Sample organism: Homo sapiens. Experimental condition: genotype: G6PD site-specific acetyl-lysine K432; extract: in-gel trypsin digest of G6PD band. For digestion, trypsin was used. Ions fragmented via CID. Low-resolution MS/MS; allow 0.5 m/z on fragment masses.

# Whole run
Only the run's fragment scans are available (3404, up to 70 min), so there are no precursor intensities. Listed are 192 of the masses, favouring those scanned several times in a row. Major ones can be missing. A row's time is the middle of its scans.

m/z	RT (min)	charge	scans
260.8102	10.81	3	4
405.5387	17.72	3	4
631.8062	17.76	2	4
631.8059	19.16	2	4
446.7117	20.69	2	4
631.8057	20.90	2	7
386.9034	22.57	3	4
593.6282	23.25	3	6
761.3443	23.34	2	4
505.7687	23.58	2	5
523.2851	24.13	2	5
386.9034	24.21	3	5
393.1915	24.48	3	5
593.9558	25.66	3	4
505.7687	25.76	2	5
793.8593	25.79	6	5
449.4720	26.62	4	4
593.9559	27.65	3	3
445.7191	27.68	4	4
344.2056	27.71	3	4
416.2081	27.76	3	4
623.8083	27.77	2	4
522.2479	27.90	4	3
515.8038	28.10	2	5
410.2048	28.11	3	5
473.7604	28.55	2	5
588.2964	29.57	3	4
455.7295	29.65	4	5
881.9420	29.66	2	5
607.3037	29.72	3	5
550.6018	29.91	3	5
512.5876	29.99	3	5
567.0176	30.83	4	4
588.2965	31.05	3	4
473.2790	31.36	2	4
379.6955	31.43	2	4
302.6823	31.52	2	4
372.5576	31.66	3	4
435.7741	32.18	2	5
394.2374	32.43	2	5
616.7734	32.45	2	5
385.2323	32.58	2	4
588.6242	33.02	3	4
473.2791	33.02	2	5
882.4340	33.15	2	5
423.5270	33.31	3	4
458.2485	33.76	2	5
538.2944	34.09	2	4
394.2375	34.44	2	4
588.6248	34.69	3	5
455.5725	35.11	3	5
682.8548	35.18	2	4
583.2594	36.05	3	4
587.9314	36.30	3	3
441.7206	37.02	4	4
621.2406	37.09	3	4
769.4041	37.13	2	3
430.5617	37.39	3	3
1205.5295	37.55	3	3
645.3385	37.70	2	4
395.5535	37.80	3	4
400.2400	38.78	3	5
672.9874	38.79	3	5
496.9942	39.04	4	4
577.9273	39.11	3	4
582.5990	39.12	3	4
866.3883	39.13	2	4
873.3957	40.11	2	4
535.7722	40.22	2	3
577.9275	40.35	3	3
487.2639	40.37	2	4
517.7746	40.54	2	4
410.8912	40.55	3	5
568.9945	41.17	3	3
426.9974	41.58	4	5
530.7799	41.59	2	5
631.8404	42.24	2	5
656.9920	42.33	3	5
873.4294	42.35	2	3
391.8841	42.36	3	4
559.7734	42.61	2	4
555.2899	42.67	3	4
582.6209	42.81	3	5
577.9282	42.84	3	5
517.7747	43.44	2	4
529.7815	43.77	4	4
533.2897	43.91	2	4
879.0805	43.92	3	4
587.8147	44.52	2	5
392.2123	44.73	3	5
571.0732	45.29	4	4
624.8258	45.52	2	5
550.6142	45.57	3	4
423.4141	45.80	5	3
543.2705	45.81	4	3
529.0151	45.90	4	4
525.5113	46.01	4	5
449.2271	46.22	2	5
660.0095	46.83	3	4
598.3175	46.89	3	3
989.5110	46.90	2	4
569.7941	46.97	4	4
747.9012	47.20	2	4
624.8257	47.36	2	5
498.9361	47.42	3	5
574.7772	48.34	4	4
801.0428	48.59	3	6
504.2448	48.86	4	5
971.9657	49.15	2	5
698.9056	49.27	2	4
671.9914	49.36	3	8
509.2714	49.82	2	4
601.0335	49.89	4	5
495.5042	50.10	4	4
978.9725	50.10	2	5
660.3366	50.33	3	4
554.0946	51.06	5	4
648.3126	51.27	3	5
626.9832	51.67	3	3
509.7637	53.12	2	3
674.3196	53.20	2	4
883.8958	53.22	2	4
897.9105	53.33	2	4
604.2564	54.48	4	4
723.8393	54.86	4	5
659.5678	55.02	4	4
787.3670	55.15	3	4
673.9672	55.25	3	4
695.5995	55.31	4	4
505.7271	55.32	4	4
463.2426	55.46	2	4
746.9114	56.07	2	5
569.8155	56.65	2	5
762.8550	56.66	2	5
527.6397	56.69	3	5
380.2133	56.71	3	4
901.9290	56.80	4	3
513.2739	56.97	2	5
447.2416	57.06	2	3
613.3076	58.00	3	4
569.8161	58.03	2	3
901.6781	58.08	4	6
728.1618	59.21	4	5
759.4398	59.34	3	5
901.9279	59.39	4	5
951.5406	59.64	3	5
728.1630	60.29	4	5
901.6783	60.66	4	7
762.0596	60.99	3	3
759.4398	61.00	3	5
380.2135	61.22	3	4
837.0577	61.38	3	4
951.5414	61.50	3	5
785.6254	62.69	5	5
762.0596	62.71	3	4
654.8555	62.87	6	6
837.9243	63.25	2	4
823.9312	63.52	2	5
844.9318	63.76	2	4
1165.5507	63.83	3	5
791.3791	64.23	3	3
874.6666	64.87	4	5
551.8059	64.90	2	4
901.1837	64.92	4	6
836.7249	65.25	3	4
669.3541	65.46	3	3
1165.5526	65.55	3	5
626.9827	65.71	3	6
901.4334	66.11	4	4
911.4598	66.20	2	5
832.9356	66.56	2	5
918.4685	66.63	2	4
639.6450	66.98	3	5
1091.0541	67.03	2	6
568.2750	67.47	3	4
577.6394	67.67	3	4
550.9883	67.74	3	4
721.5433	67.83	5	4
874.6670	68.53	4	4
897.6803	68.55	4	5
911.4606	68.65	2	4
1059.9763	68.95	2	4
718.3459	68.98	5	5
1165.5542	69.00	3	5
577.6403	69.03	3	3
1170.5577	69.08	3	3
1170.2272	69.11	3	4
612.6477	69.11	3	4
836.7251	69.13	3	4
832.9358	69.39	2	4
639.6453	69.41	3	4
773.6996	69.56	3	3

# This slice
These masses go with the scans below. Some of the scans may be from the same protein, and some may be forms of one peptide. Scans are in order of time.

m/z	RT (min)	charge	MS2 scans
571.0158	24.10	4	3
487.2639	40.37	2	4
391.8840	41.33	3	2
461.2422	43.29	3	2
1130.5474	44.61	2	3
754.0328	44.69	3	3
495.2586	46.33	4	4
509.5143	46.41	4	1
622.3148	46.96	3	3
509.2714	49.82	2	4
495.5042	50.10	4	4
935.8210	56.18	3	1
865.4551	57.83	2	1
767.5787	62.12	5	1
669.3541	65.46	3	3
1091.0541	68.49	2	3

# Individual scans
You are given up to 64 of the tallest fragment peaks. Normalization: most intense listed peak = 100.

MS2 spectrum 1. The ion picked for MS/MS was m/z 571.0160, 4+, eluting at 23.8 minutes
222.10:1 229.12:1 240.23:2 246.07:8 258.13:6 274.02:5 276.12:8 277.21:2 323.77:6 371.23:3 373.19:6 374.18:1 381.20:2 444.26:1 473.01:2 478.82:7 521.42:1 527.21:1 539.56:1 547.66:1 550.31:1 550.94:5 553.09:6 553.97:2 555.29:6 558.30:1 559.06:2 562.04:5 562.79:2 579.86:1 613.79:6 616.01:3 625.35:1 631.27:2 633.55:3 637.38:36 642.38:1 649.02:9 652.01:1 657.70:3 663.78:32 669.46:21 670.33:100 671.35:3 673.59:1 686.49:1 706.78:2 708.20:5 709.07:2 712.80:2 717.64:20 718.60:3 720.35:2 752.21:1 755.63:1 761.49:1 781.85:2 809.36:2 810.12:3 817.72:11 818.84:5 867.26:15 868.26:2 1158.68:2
Peak annotations: 276.12 -> y2, 323.77 -> y5^2+, 381.20 -> y6^2+, 633.55 -> y11^2+, 717.64 -> y13^2+, 478.82 -> y13^3+, 637.38 -> y17^3+, 670.33 -> y18^3+, 274.02 -> b2, 258.13 -> y2-H2O, 809.36 -> b15-H2O^2+, 246.07 -> a2
Peptide: C[Carbamidomethyl]LVAM[Oxidation]EKPASTNSDDVRDEK
Match probability: 98%
Protein: Glucose-6-phosphate 1-dehydrogenase (G6PD, P11413)

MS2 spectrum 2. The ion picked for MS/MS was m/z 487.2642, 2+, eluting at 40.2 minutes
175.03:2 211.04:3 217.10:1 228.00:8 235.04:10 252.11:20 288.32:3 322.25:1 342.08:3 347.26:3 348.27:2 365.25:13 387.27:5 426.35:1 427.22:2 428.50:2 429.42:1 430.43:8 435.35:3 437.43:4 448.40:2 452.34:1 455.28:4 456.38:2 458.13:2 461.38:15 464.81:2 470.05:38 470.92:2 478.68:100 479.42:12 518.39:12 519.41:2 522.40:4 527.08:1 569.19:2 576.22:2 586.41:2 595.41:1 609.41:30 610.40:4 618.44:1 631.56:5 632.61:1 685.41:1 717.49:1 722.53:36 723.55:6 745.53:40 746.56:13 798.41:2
Peak annotations: 435.35 -> y3, 522.40 -> y4, 609.41 -> y5, 722.53 -> y6, 430.43 -> y7^2+, 252.11 -> b2, 365.25 -> b3, 235.04 -> b2-NH3, 347.26 -> b3-H2O, 478.68 -> precursor-H2O^2+, 610.40 -> y5 isotope, 723.55 -> y6 isotope
Peptide: NHISSLFR
Match probability: 99%
Protein: Glucose-6-phosphate 1-dehydrogenase (G6PD, P11413)

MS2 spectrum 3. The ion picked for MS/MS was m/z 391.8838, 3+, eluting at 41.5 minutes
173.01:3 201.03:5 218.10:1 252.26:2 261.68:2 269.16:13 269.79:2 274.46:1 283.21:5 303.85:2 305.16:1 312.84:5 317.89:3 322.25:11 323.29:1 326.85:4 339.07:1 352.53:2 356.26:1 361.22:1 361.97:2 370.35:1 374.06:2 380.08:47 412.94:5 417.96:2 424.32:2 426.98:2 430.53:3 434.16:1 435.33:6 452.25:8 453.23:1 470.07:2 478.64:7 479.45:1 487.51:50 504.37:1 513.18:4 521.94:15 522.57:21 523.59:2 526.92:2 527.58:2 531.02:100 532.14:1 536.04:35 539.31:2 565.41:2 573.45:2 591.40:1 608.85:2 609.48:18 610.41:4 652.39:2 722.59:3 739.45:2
Relative to scan 2, the neutral mass is about 200.12 Da heavier. The peaks in common include scan 2's y5, y6 and y7^2+. Shifted by that mass: that scan's b2 to 452.25 (b4 here).
Peak annotations: 322.25 -> y2, 609.48 -> y5, 722.59 -> y6, 430.53 -> y7^2+, 487.51 -> y8^2+, 531.02 -> y9^2+, 201.03 -> b2, 452.25 -> b4, 283.21 -> b5^2+, 326.85 -> b6^2+, 521.94 -> y9-H2O^2+, 424.32 -> a4, 522.57 -> y4 or y9-NH3^2+, 453.23 -> b4 isotope, 610.41 -> y5 isotope
Peptide: LSNHISSLFR
Match probability: 99%
Protein: Glucose-6-phosphate 1-dehydrogenase (G6PD, P11413)

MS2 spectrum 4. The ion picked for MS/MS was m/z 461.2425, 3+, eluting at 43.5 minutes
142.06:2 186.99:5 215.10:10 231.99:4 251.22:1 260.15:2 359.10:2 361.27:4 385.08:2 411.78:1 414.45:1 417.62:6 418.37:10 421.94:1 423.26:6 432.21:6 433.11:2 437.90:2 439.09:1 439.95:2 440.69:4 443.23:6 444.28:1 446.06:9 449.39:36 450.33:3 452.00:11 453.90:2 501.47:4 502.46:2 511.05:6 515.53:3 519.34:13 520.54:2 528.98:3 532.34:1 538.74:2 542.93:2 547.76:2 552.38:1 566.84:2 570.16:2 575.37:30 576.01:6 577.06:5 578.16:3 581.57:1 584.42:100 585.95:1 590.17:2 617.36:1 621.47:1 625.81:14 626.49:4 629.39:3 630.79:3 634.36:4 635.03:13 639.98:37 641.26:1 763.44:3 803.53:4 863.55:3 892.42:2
Peak annotations: 361.27 -> y3, 519.34 -> y5, 260.15 -> y5^2+, 763.44 -> y7, 511.05 -> y9^2+, 584.42 -> y10^2+, 635.03 -> y11^2+, 215.10 -> b2, 863.55 -> b7, 432.21 -> b7^2+, 625.81 -> y11-H2O^2+, 452.00 -> b8-H2O^2+, 575.37 -> y10-H2O^2+ or b10^2+, 520.54 -> y5 isotope
Peptide: LTFKEPFGTEGR
Match probability: 99%
Protein: Glucose-6-phosphate 1-dehydrogenase (G6PD, P11413)

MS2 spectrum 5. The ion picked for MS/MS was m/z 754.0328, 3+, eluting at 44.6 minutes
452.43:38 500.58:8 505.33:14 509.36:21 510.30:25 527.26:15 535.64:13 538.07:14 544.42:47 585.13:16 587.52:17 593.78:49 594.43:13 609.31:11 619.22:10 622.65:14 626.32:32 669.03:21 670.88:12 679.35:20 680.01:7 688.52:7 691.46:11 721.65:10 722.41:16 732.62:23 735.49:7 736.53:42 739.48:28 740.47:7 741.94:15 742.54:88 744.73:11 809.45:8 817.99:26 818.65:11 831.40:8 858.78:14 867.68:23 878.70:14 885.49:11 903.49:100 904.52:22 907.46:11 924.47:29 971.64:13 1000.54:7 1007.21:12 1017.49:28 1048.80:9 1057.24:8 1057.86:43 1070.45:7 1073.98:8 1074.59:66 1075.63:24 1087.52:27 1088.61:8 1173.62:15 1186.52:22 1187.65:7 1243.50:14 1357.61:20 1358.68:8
Peak annotations: 505.33 -> y5, 691.46 -> y7, 903.49 -> y9, 452.43 -> y9^2+, 1017.49 -> y10, 1074.59 -> y11, 538.07 -> y11^2+, 1173.62 -> y12, 587.52 -> y12^2+, 669.03 -> y13^2+, 817.99 -> y16^2+, 867.68 -> y17^2+, 527.26 -> b5, 626.32 -> b6, 739.48 -> b7, 924.47 -> b9, 1087.52 -> b10, 544.42 -> b10^2+, 1186.52 -> b11, 593.78 -> b11^2+, 1243.50 -> b12, 622.65 -> b12^2+, 1357.61 -> b13, 679.35 -> b13^2+, 878.70 -> b17^2+, 971.64 -> b19^2+, 1007.21 -> b20^2+, 1057.86 -> b21^2+, 1000.54 -> y10-NH3, 510.30 -> b5-NH3, 609.31 -> b6-NH3, 722.41 -> b7-NH3, 1070.45 -> b10-NH3, 509.36 -> y10^2+ or b5-H2O, 740.47 -> b7 isotope, 904.52 -> y9 isotope, 1075.63 -> y11 isotope, 1088.61 -> b10 isotope, 1187.65 -> b11 isotope, 1358.68 -> b13 isotope
Peptide: QANNVVLGQYVGNPDGEGEATK
Match probability: 99%
Protein: Glucose-6-phosphate 1-dehydrogenase (G6PD, P11413)

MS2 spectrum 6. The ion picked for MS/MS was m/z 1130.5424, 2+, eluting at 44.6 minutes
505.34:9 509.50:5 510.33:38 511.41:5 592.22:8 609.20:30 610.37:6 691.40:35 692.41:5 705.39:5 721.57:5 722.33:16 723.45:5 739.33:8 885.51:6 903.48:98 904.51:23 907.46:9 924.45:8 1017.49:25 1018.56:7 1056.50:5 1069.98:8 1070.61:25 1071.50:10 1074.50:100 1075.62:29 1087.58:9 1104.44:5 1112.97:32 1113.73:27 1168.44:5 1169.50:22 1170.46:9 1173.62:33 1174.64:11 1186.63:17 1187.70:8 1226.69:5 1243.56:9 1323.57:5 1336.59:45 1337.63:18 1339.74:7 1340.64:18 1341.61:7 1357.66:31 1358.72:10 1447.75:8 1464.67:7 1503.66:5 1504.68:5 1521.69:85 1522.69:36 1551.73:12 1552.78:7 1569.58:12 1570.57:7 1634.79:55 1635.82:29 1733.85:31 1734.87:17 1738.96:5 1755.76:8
Same neutral mass as scan 5, at another charge and at about the same time. Shared peaks include that scan's b12, b13, y5, y7, y9, y10, y11 and y12.
Peak annotations: 505.34 -> y5, 691.40 -> y7, 903.48 -> y9, 1017.49 -> y10, 1074.50 -> y11, 1173.62 -> y12, 1336.59 -> y13, 1464.67 -> y14, 1521.69 -> y15, 1634.79 -> y16, 1733.85 -> y17, 739.33 -> b7, 924.45 -> b9, 1087.58 -> b10, 1186.63 -> b11, 1243.56 -> b12, 1357.66 -> b13, 1755.76 -> b17, 885.51 -> y9-H2O, 1056.50 -> y11-H2O, 1447.75 -> y14-NH3, 1503.66 -> y15-H2O, 510.33 -> b5-NH3, 722.33 -> b7-NH3, 907.46 -> b9-NH3, 1070.61 -> b10-NH3, 1226.69 -> b12-NH3, 1339.74 -> b13-H2O, 1340.64 -> b13-NH3, 1551.73 -> b15-H2O, 1738.96 -> b17-NH3, 511.41 -> b5-NH3 isotope, 692.41 -> y7 isotope, 723.45 -> b7-NH3 isotope, 904.51 -> y9 isotope, 1018.56 -> y10 isotope, 1071.50 -> b10-NH3 isotope, 1075.62 -> y11 isotope, 1174.64 -> y12 isotope, 1187.70 -> b11 isotope, 1337.63 -> y13 isotope, 1341.61 -> b13-NH3 isotope, 1358.72 -> b13 isotope, 1522.69 -> y15 isotope, 1635.82 -> y16 isotope, 1734.87 -> y17 isotope
Peptide: QANNVVLGQYVGNPDGEGEATK
Match probability: 99%
Protein: Glucose-6-phosphate 1-dehydrogenase (G6PD, P11413)

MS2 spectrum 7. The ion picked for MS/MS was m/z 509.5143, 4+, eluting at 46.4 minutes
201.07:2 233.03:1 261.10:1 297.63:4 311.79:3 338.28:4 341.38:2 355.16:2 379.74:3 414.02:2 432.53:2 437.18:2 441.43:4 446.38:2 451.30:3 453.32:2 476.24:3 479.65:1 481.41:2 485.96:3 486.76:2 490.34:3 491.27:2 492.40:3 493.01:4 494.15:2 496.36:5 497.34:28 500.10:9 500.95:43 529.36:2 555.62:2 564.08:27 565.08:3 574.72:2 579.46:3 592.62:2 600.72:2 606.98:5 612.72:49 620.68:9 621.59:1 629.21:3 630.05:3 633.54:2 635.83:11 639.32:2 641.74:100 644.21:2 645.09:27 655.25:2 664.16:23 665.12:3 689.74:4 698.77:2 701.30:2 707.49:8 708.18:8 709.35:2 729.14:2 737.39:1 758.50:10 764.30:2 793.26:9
Peak annotations: none
Peptide: no reliable match

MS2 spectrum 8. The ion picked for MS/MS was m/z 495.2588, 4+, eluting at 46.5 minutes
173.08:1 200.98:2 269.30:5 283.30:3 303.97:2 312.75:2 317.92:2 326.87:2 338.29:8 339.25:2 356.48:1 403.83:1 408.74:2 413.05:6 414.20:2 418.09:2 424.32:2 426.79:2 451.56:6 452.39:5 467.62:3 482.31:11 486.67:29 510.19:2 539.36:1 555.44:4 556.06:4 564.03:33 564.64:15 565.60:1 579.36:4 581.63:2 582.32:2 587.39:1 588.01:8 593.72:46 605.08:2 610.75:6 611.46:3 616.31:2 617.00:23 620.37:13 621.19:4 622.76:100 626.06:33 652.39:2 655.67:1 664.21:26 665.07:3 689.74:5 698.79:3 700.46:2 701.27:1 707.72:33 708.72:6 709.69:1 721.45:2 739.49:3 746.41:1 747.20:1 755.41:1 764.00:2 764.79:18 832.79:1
Peak annotations: 338.29 -> y2, 451.56 -> y3, 579.36 -> y4, 564.03 -> y8^2+, 620.37 -> y9^2+, 664.21 -> y10^2+, 707.72 -> y11^2+, 764.00 -> y12^2+, 593.72 -> y14^3+, 622.76 -> y15^3+, 283.30 -> b5^2+, 739.49 -> b7, 764.79 -> b13^2+
Peptide: LSNHISSLFREDQIYR
Match probability: 99%
Protein: Glucose-6-phosphate 1-dehydrogenase (G6PD, P11413)

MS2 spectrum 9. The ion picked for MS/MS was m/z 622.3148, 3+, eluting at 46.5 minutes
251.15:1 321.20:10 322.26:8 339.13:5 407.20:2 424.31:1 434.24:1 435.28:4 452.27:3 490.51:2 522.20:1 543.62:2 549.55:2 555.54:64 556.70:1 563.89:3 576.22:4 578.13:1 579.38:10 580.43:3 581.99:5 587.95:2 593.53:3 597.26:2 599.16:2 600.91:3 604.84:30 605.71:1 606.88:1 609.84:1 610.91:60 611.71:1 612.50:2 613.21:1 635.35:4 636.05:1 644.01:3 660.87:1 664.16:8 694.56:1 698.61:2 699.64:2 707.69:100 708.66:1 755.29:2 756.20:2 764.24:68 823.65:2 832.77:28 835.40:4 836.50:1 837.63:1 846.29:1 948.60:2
Against scan 8, the neutral mass is about 113.08 Da lighter. Shared peaks include that scan's y4, y8^2+, y10^2+, y11^2+ and y14^3+.
Peak annotations: 579.38 -> y4, 563.89 -> y8^2+, 664.16 -> y10^2+, 707.69 -> y11^2+, 832.77 -> y13^2+, 555.54 -> y13^3+, 593.53 -> y14^3+, 339.13 -> b3, 452.27 -> b4, 644.01 -> b11^2+, 321.20 -> b3-H2O or y2-NH3, 764.24 -> y12^2+ or b13^2+, 580.43 -> y4 isotope
Peptide: SNHISSLFREDQIYR
Match probability: 99%
Protein: Glucose-6-phosphate 1-dehydrogenase (G6PD, P11413)

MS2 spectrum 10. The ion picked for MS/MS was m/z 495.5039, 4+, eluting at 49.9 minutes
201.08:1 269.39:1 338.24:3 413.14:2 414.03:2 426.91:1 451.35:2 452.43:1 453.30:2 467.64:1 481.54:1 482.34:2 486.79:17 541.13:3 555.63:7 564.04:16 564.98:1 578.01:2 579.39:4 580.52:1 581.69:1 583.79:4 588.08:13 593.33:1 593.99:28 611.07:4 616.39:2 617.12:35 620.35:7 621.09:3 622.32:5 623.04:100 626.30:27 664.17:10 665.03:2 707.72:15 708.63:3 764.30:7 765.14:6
Relative to scan 8, the neutral mass is about 0.98 Da heavier. Shared peaks include that scan's y2, y3, y8^2+, y10^2+, y11^2+, y12^2+, y14^3+ and y15^3+.
Peak annotations: 338.24 -> y2, 451.35 -> y3, 564.04 -> y8^2+, 621.09 -> y9^2+, 664.17 -> y10^2+, 707.72 -> y11^2+, 764.30 -> y12^2+, 593.99 -> y14^3+, 623.04 -> y15^3+
Peptide: LSNHISSLFREDQ[Deamidated]IYR
Match probability: 60%
Other contenders: LSN[Deamidated]HISSLFREDQIYR - 25%
Protein: Glucose-6-phosphate 1-dehydrogenase (G6PD, P11413)

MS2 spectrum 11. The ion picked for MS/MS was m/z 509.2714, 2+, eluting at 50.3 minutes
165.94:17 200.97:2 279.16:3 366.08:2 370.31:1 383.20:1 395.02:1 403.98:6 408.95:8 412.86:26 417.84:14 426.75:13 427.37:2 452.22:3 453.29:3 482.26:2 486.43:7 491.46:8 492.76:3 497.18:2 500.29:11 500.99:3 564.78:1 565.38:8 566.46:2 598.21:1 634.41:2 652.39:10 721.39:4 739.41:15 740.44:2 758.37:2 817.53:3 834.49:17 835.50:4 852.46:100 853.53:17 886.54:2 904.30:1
Relative to scan 3, this peptide measures about 156.10 Da lighter. The peaks in common include scan 3's b4. Moved by the same mass: that scan's y2 to 165.94 (y1 here), y5 to 453.29 (y4 here).
Peak annotations: 165.94 -> y1, 279.16 -> y2, 453.29 -> y4, 817.53 -> y7, 452.22 -> b4, 565.38 -> b5, 652.39 -> b6, 739.41 -> b7, 852.46 -> b8, 426.75 -> b8^2+, 634.41 -> b6-H2O, 721.39 -> b7-H2O, 834.49 -> b8-H2O, 417.84 -> b8-H2O^2+, 500.29 -> precursor-H2O^2+, 566.46 -> b5 isotope, 740.44 -> b7 isotope, 853.53 -> b8 isotope
Peptide: LSNHISSLF
Match probability: 99%
Protein: Glucose-6-phosphate 1-dehydrogenase (G6PD, P11413)

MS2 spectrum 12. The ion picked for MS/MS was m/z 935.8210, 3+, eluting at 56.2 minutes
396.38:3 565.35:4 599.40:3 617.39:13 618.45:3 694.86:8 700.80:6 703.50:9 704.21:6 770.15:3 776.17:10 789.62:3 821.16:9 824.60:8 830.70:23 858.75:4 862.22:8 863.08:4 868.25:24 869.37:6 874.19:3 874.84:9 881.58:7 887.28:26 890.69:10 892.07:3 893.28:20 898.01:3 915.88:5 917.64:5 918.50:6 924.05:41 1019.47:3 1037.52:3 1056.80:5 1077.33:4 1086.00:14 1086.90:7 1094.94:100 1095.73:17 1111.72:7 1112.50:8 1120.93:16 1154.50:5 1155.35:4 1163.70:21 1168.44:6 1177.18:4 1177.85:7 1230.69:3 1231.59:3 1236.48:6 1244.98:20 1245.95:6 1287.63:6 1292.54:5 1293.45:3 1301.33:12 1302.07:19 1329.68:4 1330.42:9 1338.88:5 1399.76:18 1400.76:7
Peak annotations: 617.39 -> y5, 703.50 -> y11^2+, 1077.33 -> y17^2+, 1120.93 -> y18^2+, 1177.18 -> y19^2+, 565.35 -> b5, 1399.76 -> b12, 821.16 -> b14^2+, 1094.94 -> b18^2+, 776.17 -> b19^3+, 1244.98 -> b20^2+, 1301.33 -> b21^2+, 1329.68 -> b22^2+, 599.40 -> y5-H2O, 1086.00 -> b18-NH3^2+ or b18-H2O^2+, 618.45 -> y5 isotope, 1400.76 -> b12 isotope
Peptide: LSNHISSLFREDQIYRIDHYLGK at M+1
Match probability: 95%
Protein: Glucose-6-phosphate 1-dehydrogenase (G6PD, P11413)

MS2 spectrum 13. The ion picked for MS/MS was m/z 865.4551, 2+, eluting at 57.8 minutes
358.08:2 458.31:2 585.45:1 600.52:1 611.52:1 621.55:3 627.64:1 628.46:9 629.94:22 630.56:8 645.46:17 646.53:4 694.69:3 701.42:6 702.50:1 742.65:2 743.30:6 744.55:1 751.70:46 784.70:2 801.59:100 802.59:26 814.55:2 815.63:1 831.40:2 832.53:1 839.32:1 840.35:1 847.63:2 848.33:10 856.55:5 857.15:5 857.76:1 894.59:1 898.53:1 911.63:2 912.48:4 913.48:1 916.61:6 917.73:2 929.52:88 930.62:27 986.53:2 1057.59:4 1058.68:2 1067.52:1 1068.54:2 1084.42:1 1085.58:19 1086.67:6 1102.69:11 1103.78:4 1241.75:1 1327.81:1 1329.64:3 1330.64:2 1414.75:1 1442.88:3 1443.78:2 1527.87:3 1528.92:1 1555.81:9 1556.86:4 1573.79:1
Peak annotations: 645.46 -> y5, 744.55 -> y6, 801.59 -> y7, 916.61 -> y8, 1102.69 -> y9, 629.94 -> y10^2+, 694.69 -> y11^2+, 751.70 -> y12^2+, 814.55 -> b6, 929.52 -> b7, 986.53 -> b8, 1085.58 -> b9, 1329.64 -> b11, 1442.88 -> b12, 1555.81 -> b13, 742.65 -> y12-H2O^2+, 912.48 -> b7-NH3, 1068.54 -> b9-NH3, 1057.59 -> a9, 1527.87 -> a13, 628.46 -> b5 or y5-NH3, 856.55 -> precursor-H2O^2+, 646.53 -> y5 isotope, 802.59 -> y7 isotope, 815.63 -> b6 isotope, 913.48 -> b7-NH3 isotope, 917.73 -> y8 isotope, 930.62 -> b7 isotope, 1086.67 -> b9 isotope, 1103.78 -> y9 isotope, 1330.64 -> b11 isotope, 1443.78 -> b12 isotope, 1556.86 -> b13 isotope
Peptide: VENERWDGVPFILR
Match probability: 99%
Protein: Glucose-6-phosphate 1-dehydrogenase (G6PD, P11413)

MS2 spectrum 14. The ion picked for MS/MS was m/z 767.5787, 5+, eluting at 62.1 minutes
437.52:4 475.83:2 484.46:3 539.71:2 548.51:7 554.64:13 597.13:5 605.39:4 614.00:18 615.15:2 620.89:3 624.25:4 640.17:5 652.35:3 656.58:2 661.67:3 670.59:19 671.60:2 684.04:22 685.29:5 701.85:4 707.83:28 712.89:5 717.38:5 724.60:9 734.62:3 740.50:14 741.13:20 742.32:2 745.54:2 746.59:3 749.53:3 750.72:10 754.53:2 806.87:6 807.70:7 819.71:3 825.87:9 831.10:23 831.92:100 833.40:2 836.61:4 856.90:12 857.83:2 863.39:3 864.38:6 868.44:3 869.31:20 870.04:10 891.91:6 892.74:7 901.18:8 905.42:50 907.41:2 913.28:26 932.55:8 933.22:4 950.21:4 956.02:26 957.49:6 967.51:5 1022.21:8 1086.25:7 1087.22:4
Peak annotations: 831.10 -> y15^2+, 684.04 -> y18^3+, 740.50 -> y20^3+, 869.31 -> y23^3+, 741.13 -> b6, 967.51 -> b8, 614.00 -> b10^2+, 670.59 -> b11^2+, 856.90 -> b14^2+, 1022.21 -> b17^2+, 724.60 -> b18^3+, 750.72 -> b12^2+ or b19-H2O^3+, 742.32 -> b6 isotope
Peptide: DVM[Oxidation]QNHLLQMLC[Carbamidomethyl]LVAMEKPASTNSDDVRDEKVK at M+3
Match probability: 70%
Other contenders: DVMQNHLLQM[Oxidation]LC[Carbamidomethyl]LVAMEKPASTNSDDVRDEKVK at M+3 - 10%; DVMQNH[Oxidation]LLQMLC[Carbamidomethyl]LVAMEKPASTNSDDVRDEKVK at M+3 - 5%
Protein: Glucose-6-phosphate 1-dehydrogenase (G6PD, P11413)

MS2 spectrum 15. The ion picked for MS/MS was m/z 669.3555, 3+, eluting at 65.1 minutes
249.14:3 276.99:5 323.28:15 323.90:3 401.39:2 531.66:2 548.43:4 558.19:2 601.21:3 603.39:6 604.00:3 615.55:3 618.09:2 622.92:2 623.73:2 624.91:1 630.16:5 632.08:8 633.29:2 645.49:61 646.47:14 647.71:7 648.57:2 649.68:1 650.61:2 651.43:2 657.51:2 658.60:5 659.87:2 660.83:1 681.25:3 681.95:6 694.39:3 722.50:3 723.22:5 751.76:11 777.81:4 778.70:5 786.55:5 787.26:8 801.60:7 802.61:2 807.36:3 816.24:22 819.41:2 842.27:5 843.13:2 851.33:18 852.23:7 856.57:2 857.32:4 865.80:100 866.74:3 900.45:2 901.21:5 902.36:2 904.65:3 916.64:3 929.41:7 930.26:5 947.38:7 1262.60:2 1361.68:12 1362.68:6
Compared with scan 13, the neutral mass is about 276.15 Da heavier. Shared peaks include that scan's y5, y7, y10^2+, y11^2+ and y12^2+. Shifted by that mass: scan 13's b8 to 1262.60 (b10 here), b9 to 1361.68 (b11 here).
Peak annotations: 548.43 -> y4, 645.49 -> y5, 323.28 -> y5^2+, 801.60 -> y7, 630.16 -> y10^2+, 694.39 -> y11^2+, 751.76 -> y12^2+, 816.24 -> y13^2+, 865.80 -> y14^2+, 904.65 -> b7, 603.39 -> b9^2+, 1262.60 -> b10, 1361.68 -> b11, 622.92 -> b10-H2O^2+, 249.14 -> a2, 851.33 -> b14-H2O^2+ or b14-NH3^2+, 646.47 -> y5 isotope, 802.61 -> y7 isotope, 1362.68 -> b11 isotope
Peptide: LYVENERWDGVPFILR
Match probability: 99%
Protein: Glucose-6-phosphate 1-dehydrogenase (G6PD, P11413)

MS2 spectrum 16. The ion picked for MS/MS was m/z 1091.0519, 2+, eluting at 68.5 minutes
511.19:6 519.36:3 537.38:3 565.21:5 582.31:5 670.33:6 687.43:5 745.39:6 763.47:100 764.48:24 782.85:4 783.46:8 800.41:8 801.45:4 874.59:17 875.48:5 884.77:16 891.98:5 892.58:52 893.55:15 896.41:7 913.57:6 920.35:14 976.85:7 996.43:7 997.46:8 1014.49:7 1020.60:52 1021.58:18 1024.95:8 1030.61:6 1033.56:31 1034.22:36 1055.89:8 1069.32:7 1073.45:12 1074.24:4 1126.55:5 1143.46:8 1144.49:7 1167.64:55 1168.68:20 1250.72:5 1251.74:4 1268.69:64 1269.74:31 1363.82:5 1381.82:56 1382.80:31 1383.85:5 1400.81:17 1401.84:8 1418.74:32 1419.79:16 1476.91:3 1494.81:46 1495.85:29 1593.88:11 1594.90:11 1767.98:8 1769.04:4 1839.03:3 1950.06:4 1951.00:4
Against scan 4, the neutral mass is about 799.38 Da heavier. The peaks in common include that scan's y5 and y7. Shifted by that mass: scan 4's b2 to 1014.49 (b9 here).
Peak annotations: 519.36 -> y5, 763.47 -> y7, 892.58 -> y8, 1020.60 -> y9, 1167.64 -> y10, 1268.69 -> y11, 1381.82 -> y12, 1494.81 -> y13, 1593.88 -> y14, 1767.98 -> y15, 884.77 -> y15^2+, 1839.03 -> y16, 920.35 -> y16^2+, 1033.56 -> y18^2+, 687.43 -> b6, 800.41 -> b7, 913.57 -> b8, 1014.49 -> b9, 1418.74 -> b12, 1950.06 -> b17, 745.39 -> y7-H2O, 874.59 -> y8-H2O, 1250.72 -> y11-H2O, 1363.82 -> y12-H2O, 1476.91 -> y13-H2O, 670.33 -> b6-NH3, 783.46 -> b7-NH3, 896.41 -> b8-NH3, 996.43 -> b9-H2O, 997.46 -> b9-NH3, 1400.81 -> b12-H2O, 764.48 -> y7 isotope, 801.45 -> b7 isotope, 893.55 -> y8 isotope, 1021.58 -> y9 isotope, 1168.68 -> y10 isotope, 1269.74 -> y11 isotope, 1382.80 -> y12 isotope, 1419.79 -> b12 isotope, 1495.85 -> y13 isotope, 1594.90 -> y14 isotope, 1769.04 -> y15 isotope, 1951.00 -> b17 isotope
Peptide: DNIAC[Propionamide]VILTFKEPFGTEGR
Match probability: 90%
Protein: Glucose-6-phosphate 1-dehydrogenase (G6PD, P11413)

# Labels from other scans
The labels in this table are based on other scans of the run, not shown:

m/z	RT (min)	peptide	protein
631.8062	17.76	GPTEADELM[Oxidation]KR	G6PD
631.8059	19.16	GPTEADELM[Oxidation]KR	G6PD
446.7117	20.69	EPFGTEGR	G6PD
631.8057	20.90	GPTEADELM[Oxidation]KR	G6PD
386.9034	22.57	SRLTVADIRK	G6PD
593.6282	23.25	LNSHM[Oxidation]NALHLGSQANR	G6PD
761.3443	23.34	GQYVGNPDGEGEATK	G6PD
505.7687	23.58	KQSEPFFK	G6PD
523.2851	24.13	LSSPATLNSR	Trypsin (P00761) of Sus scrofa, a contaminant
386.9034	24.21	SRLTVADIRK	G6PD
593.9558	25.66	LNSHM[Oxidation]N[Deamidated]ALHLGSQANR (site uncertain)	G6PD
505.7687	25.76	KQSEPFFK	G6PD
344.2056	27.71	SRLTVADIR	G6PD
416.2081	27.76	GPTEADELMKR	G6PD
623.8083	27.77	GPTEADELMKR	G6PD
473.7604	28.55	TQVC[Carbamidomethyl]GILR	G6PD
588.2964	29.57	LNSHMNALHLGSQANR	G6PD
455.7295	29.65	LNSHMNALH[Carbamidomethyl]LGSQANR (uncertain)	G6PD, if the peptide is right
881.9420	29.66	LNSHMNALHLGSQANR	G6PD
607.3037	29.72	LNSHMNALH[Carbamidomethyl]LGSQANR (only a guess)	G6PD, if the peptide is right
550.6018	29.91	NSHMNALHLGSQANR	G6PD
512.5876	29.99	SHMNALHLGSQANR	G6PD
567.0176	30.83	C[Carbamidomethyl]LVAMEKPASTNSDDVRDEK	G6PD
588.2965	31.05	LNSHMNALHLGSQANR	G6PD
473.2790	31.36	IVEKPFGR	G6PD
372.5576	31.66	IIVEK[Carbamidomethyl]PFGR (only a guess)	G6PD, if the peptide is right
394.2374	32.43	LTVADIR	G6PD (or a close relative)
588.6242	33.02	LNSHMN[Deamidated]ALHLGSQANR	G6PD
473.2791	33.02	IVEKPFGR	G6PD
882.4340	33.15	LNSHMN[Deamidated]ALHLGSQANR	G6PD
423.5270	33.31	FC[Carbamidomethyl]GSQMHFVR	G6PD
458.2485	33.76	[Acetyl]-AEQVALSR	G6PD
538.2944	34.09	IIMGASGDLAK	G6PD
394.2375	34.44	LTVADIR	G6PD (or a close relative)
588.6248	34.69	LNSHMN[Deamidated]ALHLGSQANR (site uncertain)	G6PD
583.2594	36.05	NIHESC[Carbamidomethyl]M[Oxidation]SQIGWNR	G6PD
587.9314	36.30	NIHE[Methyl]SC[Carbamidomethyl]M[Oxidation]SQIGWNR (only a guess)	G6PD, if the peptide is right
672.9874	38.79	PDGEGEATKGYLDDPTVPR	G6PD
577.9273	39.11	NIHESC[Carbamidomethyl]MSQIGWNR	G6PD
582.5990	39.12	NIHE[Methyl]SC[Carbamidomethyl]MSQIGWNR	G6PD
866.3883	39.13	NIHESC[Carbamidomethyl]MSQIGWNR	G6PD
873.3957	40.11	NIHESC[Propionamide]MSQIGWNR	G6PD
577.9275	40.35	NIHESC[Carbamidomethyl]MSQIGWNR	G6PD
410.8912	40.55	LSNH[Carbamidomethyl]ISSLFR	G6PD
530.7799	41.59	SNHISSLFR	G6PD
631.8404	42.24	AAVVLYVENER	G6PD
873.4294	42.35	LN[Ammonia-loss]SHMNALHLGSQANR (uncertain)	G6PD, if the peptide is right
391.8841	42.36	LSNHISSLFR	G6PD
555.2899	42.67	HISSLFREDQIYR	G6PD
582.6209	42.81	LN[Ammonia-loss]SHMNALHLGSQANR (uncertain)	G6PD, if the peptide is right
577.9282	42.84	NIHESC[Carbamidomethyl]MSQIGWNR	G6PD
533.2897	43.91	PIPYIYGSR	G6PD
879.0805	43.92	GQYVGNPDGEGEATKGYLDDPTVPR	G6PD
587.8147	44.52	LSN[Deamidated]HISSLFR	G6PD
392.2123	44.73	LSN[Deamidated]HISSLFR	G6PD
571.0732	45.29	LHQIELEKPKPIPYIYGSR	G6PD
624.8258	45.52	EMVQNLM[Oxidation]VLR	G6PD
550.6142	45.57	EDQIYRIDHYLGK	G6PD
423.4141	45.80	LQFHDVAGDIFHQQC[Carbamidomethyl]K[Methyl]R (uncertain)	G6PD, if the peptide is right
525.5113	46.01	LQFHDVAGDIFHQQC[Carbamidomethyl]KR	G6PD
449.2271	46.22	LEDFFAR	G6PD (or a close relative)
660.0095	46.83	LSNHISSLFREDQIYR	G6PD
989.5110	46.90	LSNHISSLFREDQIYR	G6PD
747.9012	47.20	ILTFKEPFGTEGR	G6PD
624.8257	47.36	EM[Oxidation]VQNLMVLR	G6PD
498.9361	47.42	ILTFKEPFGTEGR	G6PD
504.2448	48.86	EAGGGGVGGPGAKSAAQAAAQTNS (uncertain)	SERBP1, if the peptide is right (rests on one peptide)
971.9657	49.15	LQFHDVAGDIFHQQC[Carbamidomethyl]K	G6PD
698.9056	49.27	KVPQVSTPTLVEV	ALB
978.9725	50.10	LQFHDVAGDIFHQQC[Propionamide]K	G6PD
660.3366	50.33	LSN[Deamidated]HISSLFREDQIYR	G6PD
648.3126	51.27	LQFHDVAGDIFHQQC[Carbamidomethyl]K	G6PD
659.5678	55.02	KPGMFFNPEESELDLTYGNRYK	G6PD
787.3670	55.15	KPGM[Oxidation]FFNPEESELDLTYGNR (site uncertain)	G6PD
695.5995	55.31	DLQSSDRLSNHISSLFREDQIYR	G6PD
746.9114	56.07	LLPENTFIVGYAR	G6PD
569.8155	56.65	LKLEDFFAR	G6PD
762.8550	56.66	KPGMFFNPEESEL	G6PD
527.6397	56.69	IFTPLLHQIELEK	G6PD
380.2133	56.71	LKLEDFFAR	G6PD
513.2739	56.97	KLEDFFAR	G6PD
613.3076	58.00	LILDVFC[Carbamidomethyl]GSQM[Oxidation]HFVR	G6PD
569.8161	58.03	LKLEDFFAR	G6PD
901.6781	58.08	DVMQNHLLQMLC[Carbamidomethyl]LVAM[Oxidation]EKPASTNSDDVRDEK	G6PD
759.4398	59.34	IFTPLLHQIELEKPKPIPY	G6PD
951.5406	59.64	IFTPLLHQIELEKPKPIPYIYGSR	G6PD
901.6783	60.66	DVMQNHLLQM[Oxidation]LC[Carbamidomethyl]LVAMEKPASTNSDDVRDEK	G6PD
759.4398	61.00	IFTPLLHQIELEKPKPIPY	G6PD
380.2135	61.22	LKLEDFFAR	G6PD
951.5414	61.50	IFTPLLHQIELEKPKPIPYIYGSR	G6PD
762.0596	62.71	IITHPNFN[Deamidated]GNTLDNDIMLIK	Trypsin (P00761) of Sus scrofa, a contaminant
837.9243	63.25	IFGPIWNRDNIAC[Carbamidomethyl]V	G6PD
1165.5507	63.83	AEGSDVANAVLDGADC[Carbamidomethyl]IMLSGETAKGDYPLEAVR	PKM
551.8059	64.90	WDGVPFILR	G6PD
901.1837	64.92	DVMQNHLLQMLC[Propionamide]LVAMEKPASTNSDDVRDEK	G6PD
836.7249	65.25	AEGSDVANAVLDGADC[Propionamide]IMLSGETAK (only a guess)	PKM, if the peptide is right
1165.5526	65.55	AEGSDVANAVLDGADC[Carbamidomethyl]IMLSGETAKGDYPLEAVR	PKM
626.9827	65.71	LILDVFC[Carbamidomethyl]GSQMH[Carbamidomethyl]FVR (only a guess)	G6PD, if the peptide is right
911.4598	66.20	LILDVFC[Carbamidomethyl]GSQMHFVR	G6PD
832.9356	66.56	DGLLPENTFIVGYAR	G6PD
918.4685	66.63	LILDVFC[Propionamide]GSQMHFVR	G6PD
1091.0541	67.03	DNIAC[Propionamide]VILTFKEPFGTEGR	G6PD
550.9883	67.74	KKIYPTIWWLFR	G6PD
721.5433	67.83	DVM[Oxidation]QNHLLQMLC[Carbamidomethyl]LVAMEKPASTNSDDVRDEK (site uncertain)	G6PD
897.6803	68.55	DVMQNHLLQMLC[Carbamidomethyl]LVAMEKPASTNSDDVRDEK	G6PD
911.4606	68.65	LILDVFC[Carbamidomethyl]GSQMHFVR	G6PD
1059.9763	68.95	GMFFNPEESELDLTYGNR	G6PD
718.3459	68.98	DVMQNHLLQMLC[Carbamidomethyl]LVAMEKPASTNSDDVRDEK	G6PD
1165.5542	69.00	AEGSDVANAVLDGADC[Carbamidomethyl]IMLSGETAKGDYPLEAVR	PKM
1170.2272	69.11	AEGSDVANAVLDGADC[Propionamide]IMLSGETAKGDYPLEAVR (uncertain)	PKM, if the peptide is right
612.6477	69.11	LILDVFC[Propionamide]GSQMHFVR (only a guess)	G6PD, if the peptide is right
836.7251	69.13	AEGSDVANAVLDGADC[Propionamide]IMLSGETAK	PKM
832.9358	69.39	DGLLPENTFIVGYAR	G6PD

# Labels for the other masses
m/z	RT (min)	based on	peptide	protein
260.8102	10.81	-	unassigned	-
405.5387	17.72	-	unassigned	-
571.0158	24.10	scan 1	C[Carbamidomethyl]LVAM[Oxidation]EKPASTNSDDVRDEK	G6PD
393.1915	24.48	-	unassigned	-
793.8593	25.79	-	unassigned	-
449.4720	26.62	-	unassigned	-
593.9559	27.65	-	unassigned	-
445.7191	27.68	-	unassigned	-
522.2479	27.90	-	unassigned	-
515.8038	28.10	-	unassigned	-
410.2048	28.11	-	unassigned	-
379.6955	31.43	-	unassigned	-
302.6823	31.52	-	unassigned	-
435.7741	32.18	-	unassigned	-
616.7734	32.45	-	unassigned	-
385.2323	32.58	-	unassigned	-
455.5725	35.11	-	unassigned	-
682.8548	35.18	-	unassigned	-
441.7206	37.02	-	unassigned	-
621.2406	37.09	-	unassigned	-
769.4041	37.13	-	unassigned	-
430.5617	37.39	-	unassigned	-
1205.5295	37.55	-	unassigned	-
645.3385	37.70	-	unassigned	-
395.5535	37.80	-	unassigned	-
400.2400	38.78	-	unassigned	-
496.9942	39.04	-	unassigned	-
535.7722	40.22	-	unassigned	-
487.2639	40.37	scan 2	NHISSLFR	G6PD
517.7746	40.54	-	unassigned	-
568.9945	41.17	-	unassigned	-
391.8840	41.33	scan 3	LSNHISSLFR	G6PD
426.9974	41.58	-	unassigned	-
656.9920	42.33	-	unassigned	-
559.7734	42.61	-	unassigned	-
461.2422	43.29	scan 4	LTFKEPFGTEGR	G6PD
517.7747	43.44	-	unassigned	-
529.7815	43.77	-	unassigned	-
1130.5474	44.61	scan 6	QANNVVLGQYVGNPDGEGEATK	G6PD
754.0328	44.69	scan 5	QANNVVLGQYVGNPDGEGEATK	G6PD
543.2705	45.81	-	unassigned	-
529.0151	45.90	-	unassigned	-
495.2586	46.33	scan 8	LSNHISSLFREDQIYR	G6PD
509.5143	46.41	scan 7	unassigned	-
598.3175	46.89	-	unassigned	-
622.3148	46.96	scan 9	SNHISSLFREDQIYR	G6PD
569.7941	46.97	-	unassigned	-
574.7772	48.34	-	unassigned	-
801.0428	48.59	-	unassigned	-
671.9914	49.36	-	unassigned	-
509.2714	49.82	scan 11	LSNHISSLF	G6PD
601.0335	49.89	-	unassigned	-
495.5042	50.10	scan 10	LSNHISSLFREDQ[Deamidated]IYR (site uncertain)	G6PD
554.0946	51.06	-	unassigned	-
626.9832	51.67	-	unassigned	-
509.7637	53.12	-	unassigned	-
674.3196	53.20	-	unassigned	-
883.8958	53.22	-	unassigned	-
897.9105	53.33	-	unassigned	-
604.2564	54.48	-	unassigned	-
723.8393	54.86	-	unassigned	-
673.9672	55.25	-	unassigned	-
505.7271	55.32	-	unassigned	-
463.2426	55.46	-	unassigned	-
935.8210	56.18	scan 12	LSNHISSLFREDQIYRIDHYLGK at M+1	G6PD
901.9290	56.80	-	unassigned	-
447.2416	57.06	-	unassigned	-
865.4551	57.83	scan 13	VENERWDGVPFILR	G6PD
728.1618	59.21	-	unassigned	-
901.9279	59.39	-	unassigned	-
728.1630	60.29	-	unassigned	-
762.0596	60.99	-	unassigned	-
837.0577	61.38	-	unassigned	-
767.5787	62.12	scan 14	DVM[Oxidation]QNHLLQMLC[Carbamidomethyl]LVAMEKPASTNSDDVRDEKVK at M+3 (site uncertain)	G6PD
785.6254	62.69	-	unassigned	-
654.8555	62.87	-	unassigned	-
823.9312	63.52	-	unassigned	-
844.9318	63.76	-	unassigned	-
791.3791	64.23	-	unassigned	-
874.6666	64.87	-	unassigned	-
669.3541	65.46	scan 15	LYVENERWDGVPFILR	G6PD
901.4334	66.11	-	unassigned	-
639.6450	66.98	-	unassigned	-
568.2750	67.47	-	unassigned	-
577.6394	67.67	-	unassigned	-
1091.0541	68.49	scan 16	DNIAC[Propionamide]VILTFKEPFGTEGR	G6PD
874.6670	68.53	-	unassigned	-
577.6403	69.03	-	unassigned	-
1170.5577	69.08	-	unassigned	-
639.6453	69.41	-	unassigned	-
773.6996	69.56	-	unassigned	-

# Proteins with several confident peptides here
- Scans 1, 2, 3, 4, 5, 6, 8, 9, 10, 11, 12, 13, 14, 15 and 16: 13 peptides of Glucose-6-phosphate 1-dehydrogenase (G6PD, P11413). These scans cover residues 183-205, 228-246, 258-290, 299-320 and 342-357 of its 515 residues.